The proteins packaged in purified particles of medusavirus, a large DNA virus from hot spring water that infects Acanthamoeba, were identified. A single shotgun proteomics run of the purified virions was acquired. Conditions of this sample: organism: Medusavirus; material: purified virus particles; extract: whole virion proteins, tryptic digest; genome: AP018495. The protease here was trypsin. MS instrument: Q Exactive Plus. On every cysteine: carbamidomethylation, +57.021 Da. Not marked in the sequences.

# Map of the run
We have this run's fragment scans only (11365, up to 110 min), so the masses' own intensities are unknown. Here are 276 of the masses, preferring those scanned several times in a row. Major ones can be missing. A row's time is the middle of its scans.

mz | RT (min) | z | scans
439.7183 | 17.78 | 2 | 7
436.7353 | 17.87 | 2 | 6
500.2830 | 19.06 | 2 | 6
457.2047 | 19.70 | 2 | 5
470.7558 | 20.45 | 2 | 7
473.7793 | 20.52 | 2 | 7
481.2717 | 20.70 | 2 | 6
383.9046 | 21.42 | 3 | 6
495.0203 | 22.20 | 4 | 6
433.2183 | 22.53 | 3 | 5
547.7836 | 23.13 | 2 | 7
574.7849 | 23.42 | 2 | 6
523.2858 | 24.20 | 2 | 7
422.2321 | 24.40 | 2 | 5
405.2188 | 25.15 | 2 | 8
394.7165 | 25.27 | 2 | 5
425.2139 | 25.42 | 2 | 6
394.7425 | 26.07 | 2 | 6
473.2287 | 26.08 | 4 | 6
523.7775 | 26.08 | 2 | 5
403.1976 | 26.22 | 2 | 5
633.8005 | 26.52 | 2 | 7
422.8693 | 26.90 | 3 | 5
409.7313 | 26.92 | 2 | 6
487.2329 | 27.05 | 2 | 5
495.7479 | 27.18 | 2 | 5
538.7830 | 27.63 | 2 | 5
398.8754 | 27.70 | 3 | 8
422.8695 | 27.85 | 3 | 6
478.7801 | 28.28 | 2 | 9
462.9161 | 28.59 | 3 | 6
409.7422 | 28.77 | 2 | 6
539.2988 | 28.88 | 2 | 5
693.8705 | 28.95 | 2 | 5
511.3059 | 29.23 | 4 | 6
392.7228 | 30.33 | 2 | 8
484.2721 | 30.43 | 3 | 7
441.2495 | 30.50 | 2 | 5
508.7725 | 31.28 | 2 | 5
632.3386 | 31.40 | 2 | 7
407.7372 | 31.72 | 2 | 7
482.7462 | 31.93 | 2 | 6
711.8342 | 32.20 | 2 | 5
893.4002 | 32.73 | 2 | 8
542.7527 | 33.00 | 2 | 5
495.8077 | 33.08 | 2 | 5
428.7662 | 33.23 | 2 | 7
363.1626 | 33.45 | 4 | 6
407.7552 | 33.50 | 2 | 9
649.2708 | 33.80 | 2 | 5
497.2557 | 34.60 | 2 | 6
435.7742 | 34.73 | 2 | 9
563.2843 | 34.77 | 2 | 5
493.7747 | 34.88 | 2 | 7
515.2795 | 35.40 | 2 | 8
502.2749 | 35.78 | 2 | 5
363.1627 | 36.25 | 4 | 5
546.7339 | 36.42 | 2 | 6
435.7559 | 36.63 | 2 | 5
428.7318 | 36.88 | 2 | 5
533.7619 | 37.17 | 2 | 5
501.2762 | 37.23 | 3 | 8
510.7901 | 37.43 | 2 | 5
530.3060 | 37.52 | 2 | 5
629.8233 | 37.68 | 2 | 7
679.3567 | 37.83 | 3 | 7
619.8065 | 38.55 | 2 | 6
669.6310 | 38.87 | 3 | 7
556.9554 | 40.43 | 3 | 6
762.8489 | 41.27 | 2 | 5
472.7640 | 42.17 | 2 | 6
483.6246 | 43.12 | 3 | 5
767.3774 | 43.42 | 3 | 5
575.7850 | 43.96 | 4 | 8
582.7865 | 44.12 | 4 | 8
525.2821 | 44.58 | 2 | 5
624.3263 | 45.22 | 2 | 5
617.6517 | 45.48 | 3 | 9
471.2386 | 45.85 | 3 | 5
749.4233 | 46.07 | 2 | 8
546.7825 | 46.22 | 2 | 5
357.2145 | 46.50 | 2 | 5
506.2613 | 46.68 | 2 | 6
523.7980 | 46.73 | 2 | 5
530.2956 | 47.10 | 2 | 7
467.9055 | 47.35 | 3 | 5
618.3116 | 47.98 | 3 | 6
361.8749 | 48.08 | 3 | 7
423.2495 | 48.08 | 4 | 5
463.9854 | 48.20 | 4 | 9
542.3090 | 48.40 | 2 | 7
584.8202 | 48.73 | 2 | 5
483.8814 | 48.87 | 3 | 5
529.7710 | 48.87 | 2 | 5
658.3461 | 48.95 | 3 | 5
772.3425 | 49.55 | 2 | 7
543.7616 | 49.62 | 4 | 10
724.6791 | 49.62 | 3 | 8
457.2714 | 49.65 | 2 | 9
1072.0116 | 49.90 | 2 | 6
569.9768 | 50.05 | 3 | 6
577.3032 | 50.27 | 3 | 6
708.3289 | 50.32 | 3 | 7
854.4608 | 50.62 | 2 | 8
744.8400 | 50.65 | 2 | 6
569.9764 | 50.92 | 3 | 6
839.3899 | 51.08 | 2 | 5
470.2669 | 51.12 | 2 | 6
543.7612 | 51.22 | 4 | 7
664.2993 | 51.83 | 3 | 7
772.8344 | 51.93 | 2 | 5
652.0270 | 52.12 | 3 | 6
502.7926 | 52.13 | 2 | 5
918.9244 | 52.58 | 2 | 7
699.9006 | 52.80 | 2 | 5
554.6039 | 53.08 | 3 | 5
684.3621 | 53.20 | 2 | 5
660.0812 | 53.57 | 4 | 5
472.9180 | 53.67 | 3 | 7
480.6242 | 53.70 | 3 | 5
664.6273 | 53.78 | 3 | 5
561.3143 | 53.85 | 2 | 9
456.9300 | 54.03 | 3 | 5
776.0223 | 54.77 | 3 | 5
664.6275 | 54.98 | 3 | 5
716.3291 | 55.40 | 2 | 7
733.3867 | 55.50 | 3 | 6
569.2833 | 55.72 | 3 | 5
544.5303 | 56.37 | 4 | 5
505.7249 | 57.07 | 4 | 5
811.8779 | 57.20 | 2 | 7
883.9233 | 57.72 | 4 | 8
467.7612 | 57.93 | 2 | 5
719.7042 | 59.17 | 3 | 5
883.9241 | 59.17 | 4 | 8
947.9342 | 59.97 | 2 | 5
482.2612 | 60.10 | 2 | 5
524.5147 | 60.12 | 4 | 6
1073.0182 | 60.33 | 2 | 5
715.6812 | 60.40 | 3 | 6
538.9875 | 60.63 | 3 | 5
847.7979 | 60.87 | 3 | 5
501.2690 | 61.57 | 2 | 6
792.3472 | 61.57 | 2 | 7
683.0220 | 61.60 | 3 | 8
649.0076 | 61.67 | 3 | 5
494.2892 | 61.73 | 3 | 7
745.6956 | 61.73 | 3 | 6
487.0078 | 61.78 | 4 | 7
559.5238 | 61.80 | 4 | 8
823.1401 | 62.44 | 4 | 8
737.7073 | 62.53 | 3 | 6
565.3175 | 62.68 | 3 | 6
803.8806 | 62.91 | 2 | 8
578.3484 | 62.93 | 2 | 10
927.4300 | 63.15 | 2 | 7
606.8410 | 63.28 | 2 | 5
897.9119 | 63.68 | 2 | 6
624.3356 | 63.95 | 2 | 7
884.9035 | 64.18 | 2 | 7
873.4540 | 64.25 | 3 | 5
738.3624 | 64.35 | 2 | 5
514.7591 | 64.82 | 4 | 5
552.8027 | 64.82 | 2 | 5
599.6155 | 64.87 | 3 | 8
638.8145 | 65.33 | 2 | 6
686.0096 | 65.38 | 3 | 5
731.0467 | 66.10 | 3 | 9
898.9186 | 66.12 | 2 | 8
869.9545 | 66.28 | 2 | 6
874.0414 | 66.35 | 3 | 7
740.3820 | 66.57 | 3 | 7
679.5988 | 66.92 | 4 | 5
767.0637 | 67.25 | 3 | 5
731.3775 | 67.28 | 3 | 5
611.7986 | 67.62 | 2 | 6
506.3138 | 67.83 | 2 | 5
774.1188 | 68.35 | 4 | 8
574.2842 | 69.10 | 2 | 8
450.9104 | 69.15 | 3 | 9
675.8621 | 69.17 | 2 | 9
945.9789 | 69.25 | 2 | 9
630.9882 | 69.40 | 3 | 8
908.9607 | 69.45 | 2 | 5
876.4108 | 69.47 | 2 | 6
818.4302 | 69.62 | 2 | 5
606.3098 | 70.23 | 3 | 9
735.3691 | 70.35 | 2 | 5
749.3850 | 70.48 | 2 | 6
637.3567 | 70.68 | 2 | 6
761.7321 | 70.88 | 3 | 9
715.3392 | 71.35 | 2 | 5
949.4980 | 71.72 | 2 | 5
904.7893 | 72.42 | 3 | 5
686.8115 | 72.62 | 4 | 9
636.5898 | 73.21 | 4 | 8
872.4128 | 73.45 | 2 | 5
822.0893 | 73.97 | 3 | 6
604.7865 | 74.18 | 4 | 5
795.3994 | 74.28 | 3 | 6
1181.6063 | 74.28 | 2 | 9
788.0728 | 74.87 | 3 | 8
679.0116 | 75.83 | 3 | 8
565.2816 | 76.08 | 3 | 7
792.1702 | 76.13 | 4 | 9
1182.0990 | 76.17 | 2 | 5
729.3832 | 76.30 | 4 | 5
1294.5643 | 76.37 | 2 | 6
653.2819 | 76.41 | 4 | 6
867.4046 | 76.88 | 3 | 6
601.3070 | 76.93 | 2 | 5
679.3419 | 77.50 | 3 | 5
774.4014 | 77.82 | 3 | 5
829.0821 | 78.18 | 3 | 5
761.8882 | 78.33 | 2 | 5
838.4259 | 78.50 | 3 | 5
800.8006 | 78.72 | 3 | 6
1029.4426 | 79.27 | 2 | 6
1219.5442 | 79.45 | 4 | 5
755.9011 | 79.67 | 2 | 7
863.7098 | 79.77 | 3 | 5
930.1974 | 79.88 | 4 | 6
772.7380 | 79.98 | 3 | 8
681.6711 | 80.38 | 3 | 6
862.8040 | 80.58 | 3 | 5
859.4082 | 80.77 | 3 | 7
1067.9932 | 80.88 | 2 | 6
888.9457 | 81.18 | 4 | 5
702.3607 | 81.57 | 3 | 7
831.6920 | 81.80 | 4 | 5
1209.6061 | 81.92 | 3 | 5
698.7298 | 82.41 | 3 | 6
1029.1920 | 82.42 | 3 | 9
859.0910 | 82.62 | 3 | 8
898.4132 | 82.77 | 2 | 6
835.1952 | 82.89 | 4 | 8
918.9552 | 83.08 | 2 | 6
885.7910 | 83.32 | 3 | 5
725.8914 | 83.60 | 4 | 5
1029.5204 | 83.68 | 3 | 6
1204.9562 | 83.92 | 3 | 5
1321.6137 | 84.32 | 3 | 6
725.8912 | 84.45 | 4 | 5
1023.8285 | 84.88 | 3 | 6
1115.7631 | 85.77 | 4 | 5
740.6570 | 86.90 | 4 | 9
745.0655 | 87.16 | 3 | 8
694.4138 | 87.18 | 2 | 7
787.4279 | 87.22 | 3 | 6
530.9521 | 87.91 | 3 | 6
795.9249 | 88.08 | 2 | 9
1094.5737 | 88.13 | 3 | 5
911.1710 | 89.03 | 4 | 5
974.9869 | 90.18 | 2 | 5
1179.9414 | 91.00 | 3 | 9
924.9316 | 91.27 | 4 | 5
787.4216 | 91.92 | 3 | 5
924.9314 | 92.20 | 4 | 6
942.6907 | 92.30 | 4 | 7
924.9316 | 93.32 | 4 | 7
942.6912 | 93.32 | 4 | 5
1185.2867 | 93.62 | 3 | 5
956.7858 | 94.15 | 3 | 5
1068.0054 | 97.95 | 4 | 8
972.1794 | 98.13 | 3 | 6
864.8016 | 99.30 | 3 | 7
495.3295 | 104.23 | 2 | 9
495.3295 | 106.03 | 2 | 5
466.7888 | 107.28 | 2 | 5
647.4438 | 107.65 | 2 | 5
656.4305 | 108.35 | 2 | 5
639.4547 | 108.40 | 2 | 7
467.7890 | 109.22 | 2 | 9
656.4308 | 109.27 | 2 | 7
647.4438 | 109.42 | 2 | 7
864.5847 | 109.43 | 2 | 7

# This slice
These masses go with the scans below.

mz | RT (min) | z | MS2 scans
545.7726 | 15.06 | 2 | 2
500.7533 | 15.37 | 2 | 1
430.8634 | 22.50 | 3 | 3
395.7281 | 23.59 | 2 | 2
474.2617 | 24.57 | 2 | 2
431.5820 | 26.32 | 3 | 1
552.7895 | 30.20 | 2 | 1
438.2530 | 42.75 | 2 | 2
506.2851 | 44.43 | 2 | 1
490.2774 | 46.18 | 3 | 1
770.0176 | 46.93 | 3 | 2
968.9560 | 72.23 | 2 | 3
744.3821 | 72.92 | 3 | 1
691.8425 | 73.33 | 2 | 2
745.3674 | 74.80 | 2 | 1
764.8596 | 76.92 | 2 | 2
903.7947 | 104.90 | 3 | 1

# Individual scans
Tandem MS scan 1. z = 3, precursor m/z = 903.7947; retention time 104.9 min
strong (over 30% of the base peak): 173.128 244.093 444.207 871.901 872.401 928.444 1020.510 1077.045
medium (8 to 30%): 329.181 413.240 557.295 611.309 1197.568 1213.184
Fragment matches: a2 at 173.13, internal QD at 244.09, b3 at 329.18, internal DIIA at 413.24, b4 at 444.21, b5 at 557.30, y15^2+ at 871.90, y16^2+ at 928.44, y18^2+ at 1020.51, y19^2+ at 1077.05, y10 at 1197.57
Match: SLQDIIAILGMDELSEEDKATVYR - strong, 90%

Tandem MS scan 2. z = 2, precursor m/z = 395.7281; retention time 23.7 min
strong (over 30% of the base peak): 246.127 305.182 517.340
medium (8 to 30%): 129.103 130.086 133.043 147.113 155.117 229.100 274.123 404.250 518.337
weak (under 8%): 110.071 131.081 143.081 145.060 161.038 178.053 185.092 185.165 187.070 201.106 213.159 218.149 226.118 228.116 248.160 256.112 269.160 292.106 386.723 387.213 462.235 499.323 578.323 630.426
Fragment matches: y1-H2O at 129.10, y1-NH3 at 130.09, a1 at 133.04, y1 at 147.11, internal LV-CO at 185.17, internal LV at 213.16, a2 at 246.13, y2 at 248.16, b2-H2O at 256.11, b2 at 274.12, y3 at 305.18, p-H2O^2+ at 386.72, b3 at 387.21, y4 at 404.25, y5-H2O at 499.32, y5 at 517.34, y6 at 630.43
Match: CILVGTK - very strong, 99%

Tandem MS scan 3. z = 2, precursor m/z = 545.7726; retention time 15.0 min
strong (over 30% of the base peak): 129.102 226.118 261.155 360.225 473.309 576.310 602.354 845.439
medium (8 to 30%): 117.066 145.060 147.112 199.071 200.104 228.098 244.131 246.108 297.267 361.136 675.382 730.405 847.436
Fragment matches: a2 at 117.07, y1-H2O at 129.10, b2 at 145.06, y1 at 147.11, b3-H2O at 228.10, y2-NH3 at 244.13, b3 at 246.11, y2 at 261.16, y3 at 360.23, b4 at 361.14, y4 at 473.31, y5 at 602.35, y6 at 730.41, y7 at 845.44
Match: SGTDQELVNK - very strong, 99%

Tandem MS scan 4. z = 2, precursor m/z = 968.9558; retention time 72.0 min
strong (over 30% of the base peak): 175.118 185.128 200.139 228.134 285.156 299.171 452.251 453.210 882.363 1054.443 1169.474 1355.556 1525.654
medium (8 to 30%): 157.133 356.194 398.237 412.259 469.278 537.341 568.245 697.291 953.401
Fragment matches: a2 at 157.13, y1 at 175.12, b2 at 185.13, internal IN-CO at 200.14, internal IN at 228.13, internal NLG at 285.16, b3 at 299.17, b4 at 412.26, b5-NH3 at 452.25, y3 at 453.21, b5 at 469.28, y4 at 568.25, y5 at 697.29, y7 at 882.36, y8 at 953.40, y9 at 1054.44, y10 at 1169.47, y11 at 1355.56, y13 at 1525.65
Match: AINLGLWDTAGQEDYDR - very strong, 99%

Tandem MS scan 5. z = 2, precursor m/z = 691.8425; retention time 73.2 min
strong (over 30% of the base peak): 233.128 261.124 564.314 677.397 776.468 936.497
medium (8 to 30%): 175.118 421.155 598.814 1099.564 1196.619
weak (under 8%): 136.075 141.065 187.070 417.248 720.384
Fragment matches: immonium Y at 136.08, y1 at 175.12, b2 at 187.07, internal PY-CO at 233.13, internal PY at 261.12, y3 at 417.25, internal PYC at 421.16, y4 at 564.31, y9^2+ at 598.81, y5 at 677.40, y6 at 776.47, y7 at 936.50, y8 at 1099.56, y9 at 1196.62
Match: ADPYCVLFLER - very strong, 99%

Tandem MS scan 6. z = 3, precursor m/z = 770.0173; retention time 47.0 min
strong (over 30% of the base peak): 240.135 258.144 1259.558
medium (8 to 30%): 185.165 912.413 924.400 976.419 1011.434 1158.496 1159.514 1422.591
Fragment matches: b3-H2O at 240.14, b3 at 258.14, y8 at 924.40, y17^2+ at 976.42, y9 at 1011.43, y10 at 1158.50, y11 at 1259.56, y12 at 1422.59
Match: GSLVEGSQQYTFSYSHDTSSK - strong, 90%

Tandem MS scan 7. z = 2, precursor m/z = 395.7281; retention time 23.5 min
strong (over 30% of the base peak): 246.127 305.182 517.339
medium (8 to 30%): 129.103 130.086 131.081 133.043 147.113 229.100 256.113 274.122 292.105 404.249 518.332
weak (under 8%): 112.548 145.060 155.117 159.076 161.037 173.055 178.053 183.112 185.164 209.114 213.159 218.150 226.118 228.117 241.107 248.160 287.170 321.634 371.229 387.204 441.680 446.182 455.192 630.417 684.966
Same precursor as scan 2 and at about the same time. Shared peaks include scan 2's b2, b3, y1, y2, y3, y4, y5 and y6.
Fragment matches: y1-H2O at 129.10, y1-NH3 at 130.09, internal GT-CO at 131.08, a1 at 133.04, y1 at 147.11, internal GT at 159.08, internal LV-CO at 185.16, internal LV at 213.16, a2 at 246.13, y2 at 248.16, b2-H2O at 256.11, b2 at 274.12, y3-H2O at 287.17, y3 at 305.18, internal LVGT at 371.23, b3 at 387.20, y4 at 404.25, y5 at 517.34, y6 at 630.42
Match: CILVGTK - very strong, 99%

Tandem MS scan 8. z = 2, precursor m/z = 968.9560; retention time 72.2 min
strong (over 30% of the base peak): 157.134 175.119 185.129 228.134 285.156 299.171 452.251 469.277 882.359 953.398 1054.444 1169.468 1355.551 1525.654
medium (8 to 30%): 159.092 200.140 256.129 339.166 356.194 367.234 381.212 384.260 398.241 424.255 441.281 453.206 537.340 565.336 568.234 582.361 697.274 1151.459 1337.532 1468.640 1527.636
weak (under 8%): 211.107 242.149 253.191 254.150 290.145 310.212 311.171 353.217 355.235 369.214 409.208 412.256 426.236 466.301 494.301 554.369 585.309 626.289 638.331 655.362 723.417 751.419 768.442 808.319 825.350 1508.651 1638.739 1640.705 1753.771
Same precursor as scan 4 and at about the same time. The peaks in common include that scan's y4, y5, y7, y8, y9, y10, y11 and y13.
Fragment matches: a2 at 157.13, immonium W at 159.09, y1 at 175.12, b2 at 185.13, internal IN-CO at 200.14, internal IN at 228.13, internal NLG at 285.16, y2 at 290.15, b3 at 299.17, a4 at 384.26, internal INLG at 398.24, b4 at 412.26, a5 at 441.28, b5-NH3 at 452.25, y3 at 453.21, b5 at 469.28, a6 at 554.37, b6-NH3 at 565.34, y4 at 568.23, b6 at 582.36, y5 at 697.27, b7-NH3 at 751.42, b7 at 768.44, y6-NH3 at 808.32, y7 at 882.36, y8 at 953.40, y9 at 1054.44, y10-H2O at 1151.46, y10 at 1169.47, y11-H2O at 1337.53, y11 at 1355.55, y12 at 1468.64, y13 at 1525.65, y14 at 1638.74
Match: AINLGLWDTAGQEDYDR - very strong, 99%

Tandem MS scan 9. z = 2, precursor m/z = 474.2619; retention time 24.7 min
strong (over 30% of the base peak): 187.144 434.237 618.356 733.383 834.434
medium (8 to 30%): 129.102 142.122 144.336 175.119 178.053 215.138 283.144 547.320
Fragment matches: y1 at 175.12, a2 at 187.14, b2 at 215.14, y4 at 434.24, y5 at 547.32, y6 at 618.36, y7 at 733.38, y8 at 834.43
Match: ITDALSATR - very strong, 99%

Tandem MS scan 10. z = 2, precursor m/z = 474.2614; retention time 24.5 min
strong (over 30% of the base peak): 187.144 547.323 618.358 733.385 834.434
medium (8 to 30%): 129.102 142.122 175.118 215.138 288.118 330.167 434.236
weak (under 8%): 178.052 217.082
The same precursor as scan 9 and at about the same time. Shared peaks include that scan's b2, y1, y4, y5, y6, y7 and y8.
Fragment matches: y1 at 175.12, a2 at 187.14, b2 at 215.14, internal TD at 217.08, internal TDA at 288.12, b3 at 330.17, y4 at 434.24, y5 at 547.32, y6 at 618.36, y7 at 733.39, y8 at 834.43
Match: ITDALSATR - very strong, 99%

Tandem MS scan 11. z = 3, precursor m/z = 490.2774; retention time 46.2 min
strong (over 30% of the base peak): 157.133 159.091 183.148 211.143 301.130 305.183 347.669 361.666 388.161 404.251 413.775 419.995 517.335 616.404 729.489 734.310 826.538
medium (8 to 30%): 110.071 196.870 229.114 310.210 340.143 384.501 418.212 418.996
Fragment matches: immonium H at 110.07, internal PL-CO at 183.15, internal PL at 211.14, b2 at 301.13, y3 at 305.18, internal PLV at 310.21, b7-H2O^2+ at 361.67, b3 at 388.16, y4 at 404.25, y8^2+ at 413.78, b8-H2O^2+ at 418.21, y5 at 517.34, y6 at 616.40, y7 at 729.49, y8 at 826.54
Match: HYSPGTPLVLVGTK - very strong, 99%

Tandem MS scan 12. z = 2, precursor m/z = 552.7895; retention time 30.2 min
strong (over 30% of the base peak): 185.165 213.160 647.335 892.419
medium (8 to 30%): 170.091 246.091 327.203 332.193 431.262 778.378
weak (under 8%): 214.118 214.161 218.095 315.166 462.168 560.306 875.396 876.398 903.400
Fragment matches: a2 at 185.17, b2 at 213.16, internal VN at 214.12, internal NM-CO at 218.10, internal NM at 246.09, y3-NH3 at 315.17, b3 at 327.20, y3 at 332.19, y4 at 431.26, internal NMSE at 462.17, y5 at 560.31, y6 at 647.34, y7 at 778.38, y8-NH3 at 875.40, y8 at 892.42
Match: LVNMSEVNAK - very strong, 99%

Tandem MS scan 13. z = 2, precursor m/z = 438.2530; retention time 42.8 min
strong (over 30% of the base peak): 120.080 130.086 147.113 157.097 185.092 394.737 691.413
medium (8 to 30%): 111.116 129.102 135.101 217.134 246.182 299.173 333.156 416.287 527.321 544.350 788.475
Fragment matches: immonium F at 120.08, y1-H2O at 129.10, y1-NH3 at 130.09, y1 at 147.11, a2 at 157.10, b2 at 185.09, y2 at 246.18, internal QGL at 299.17, internal FQG at 333.16, y7^2+ at 394.74, y4 at 416.29, y5-NH3 at 527.32, y5 at 544.35, y6 at 691.41, y7 at 788.48
Match: SPFQGLVK - very strong, 99%

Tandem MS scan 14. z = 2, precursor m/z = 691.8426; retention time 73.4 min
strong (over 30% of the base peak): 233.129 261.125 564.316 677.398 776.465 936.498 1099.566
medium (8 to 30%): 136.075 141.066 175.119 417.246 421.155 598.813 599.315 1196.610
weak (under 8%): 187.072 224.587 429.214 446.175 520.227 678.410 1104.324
Same precursor as scan 5 and at about the same time. Recurring here: that scan's y3, y4, y5, y6, y7, y8, y9 and y9^2+.
Fragment matches: immonium Y at 136.08, y1 at 175.12, b2 at 187.07, internal PY-CO at 233.13, internal PY at 261.13, y3 at 417.25, internal PYC at 421.16, internal PYCV at 520.23, y4 at 564.32, y9^2+ at 598.81, y9^2+ isotope at 599.32, y5 at 677.40, y6 at 776.47, y7 at 936.50, y8 at 1099.57, y9 at 1196.61
Match: ADPYCVLFLER - very strong, 99%

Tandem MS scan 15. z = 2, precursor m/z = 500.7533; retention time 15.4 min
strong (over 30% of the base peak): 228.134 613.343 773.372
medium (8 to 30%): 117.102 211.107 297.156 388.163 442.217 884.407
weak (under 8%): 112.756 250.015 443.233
Fragment matches: b2-NH3 at 211.11, b2 at 228.13, b3 at 388.16, y4 at 443.23, y6 at 613.34, y7 at 773.37, y8-NH3 at 884.41
Match: VQCLGGPNR - strong, 90%

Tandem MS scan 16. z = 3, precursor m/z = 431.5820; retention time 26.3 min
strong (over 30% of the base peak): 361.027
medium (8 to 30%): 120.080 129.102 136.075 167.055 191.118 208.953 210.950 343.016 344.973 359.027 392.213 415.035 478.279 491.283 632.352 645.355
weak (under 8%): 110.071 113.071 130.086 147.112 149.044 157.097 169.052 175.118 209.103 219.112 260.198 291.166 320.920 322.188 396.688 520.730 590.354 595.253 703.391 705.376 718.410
Fragment matches: immonium H at 110.07, y1-H2O at 129.10, y1-NH3 at 130.09, y1 at 147.11, b2 at 209.10, y3 at 291.17, b3 at 322.19, y4 at 392.21, b5 at 478.28, y5 at 491.28, y6 at 590.35, b7 at 632.35, b8 at 703.39, y8 at 718.41
Match: HAIVGPGAVVTSGK - very strong, 99%

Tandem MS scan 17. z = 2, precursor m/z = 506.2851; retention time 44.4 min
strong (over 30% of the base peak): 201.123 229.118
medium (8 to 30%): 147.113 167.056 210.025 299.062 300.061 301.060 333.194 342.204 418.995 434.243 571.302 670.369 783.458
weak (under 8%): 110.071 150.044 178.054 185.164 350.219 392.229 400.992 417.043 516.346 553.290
Fragment matches: immonium H at 110.07, y1 at 147.11, a2 at 201.12, b2 at 229.12, y2 at 333.19, b3 at 342.20, internal LVH at 350.22, y6^2+ at 392.23, y3 at 434.24, y4-H2O at 553.29, y4 at 571.30, y5 at 670.37, y6 at 783.46
Match: DLLVHTWK - very strong, 99%

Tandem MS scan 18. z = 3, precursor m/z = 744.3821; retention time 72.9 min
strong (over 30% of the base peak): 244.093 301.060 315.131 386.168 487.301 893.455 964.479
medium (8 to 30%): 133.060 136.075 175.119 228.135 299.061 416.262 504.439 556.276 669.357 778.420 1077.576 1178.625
Fragment matches: immonium Y at 136.08, y1 at 175.12, b2 at 244.09, b3 at 315.13, b4 at 386.17, y3 at 416.26, y4 at 487.30, b6 at 556.28, b7 at 669.36, y6 at 778.42, y7 at 893.46, y8 at 964.48, y9 at 1077.58, y10 at 1178.63
Match: DQAALGLPASETLADYQAIQR - very strong, 99%

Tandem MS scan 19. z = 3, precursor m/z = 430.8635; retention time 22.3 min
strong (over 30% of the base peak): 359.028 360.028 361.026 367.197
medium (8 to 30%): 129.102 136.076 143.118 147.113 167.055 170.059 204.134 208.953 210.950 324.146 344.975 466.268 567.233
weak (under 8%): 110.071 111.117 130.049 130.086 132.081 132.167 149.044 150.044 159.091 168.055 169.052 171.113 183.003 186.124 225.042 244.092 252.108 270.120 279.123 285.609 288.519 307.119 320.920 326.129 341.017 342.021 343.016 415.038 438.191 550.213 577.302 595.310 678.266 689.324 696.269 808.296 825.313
Fragment matches: immonium H at 110.07, y1-H2O at 129.10, y1-NH3 at 130.09, immonium Y at 136.08, y1 at 147.11, immonium W at 159.09, y2-H2O at 186.12, y2 at 204.13, b2 at 324.15, y3 at 367.20, b3 at 438.19, y4 at 466.27, b4-NH3 at 550.21, b4 at 567.23, y5-H2O at 577.30, y5 at 595.31, b5-H2O at 678.27, b5 at 696.27, b6-NH3 at 808.30, b6 at 825.31
Match: WHNEEEVYGK - very strong, 99%

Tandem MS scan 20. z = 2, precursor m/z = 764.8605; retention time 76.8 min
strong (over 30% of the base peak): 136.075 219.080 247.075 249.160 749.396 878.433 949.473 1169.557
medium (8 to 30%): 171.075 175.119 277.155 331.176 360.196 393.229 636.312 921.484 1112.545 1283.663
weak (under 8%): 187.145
Fragment matches: immonium Y at 136.08, y1 at 175.12, a2 at 219.08, b2 at 247.08, y3 at 393.23, y5 at 636.31, y6 at 749.40, y7 at 878.43, y8 at 949.47, y9 at 1112.55, y10 at 1169.56
Match: DMIGYAELNEAFR - very strong, 99%

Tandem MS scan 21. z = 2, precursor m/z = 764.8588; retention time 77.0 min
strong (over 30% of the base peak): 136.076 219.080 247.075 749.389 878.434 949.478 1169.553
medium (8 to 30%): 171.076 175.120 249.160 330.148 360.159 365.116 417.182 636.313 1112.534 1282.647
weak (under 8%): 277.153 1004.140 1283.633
Same precursor as scan 20 and at about the same time. The peaks in common include that scan's b2, y1, y5, y6, y7, y8, y9 and y10.
Fragment matches: immonium Y at 136.08, y1 at 175.12, a2 at 219.08, b2 at 247.08, b3 at 360.16, b4 at 417.18, y5 at 636.31, y6 at 749.39, y7 at 878.43, y8 at 949.48, y9 at 1112.53, y10 at 1169.55, y11 at 1282.65
Match: DMIGYAELNEAFR - very strong, 99%

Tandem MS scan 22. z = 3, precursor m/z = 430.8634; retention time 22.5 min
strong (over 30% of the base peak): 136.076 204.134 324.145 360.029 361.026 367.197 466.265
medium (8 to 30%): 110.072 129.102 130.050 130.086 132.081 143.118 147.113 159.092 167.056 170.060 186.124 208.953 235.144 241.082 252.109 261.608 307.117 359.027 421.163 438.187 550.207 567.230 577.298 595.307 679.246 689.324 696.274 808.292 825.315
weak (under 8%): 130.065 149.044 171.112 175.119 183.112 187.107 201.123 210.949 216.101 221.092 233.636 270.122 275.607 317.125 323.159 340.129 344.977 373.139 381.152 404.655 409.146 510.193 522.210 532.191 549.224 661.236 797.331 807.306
The same precursor as scan 19 and at about the same time. Shared peaks include scan 19's b4, b5, b6, y1, y2, y3, y4 and y5.
Fragment matches: immonium H at 110.07, y1-H2O at 129.10, y1-NH3 at 130.09, immonium Y at 136.08, y1 at 147.11, immonium W at 159.09, y2-H2O at 186.12, y2-NH3 at 187.11, y2 at 204.13, internal YG at 221.09, y4^2+ at 233.64, internal HN at 252.11, b4-NH3^2+ at 275.61, b2 at 324.15, b5-NH3^2+ at 340.13, y3 at 367.20, internal HNE at 381.15, b3-NH3 at 421.16, b3 at 438.19, y4 at 466.27, internal HNEE at 510.19, b4-H2O at 549.22, b4-NH3 at 550.21, b4 at 567.23, y5-H2O at 577.30, y5 at 595.31, b5-NH3 at 679.25, b5 at 696.27, b6-H2O at 807.31, b6-NH3 at 808.29, b6 at 825.32
Match: WHNEEEVYGK - very strong, 99%

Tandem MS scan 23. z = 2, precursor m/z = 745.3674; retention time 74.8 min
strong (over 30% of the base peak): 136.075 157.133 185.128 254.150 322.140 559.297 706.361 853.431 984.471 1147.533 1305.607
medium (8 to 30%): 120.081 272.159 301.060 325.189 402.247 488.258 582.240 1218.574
Fragment matches: immonium F at 120.08, immonium Y at 136.08, a2 at 157.13, b2 at 185.13, b3-H2O at 254.15, b3 at 272.16, internal SAY at 322.14, b4-H2O at 325.19, y4 at 488.26, y5 at 559.30, y6 at 706.36, y7 at 853.43, y8 at 984.47, y9 at 1147.53, y10 at 1218.57, y11 at 1305.61
Match: ALSAYMFFAQANR - very strong, 99%

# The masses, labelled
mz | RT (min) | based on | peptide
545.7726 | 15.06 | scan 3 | SGTDQELVNK
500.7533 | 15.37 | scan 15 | VQCLGGPNR
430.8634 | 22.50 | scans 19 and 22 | WHNEEEVYGK
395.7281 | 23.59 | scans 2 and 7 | CILVGTK
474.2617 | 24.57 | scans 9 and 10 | ITDALSATR
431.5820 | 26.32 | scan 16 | HAIVGPGAVVTSGK
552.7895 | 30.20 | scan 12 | LVNMSEVNAK
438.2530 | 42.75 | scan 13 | SPFQGLVK
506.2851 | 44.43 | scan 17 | DLLVHTWK
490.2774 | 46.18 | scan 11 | HYSPGTPLVLVGTK
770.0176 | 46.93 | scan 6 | GSLVEGSQQYTFSYSHDTSSK
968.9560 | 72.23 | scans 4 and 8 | AINLGLWDTAGQEDYDR
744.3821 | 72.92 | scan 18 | DQAALGLPASETLADYQAIQR
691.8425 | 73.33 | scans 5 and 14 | ADPYCVLFLER
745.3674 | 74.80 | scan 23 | ALSAYMFFAQANR
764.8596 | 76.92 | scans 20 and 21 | DMIGYAELNEAFR
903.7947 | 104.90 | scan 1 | SLQDIIAILGMDELSEEDKATVYR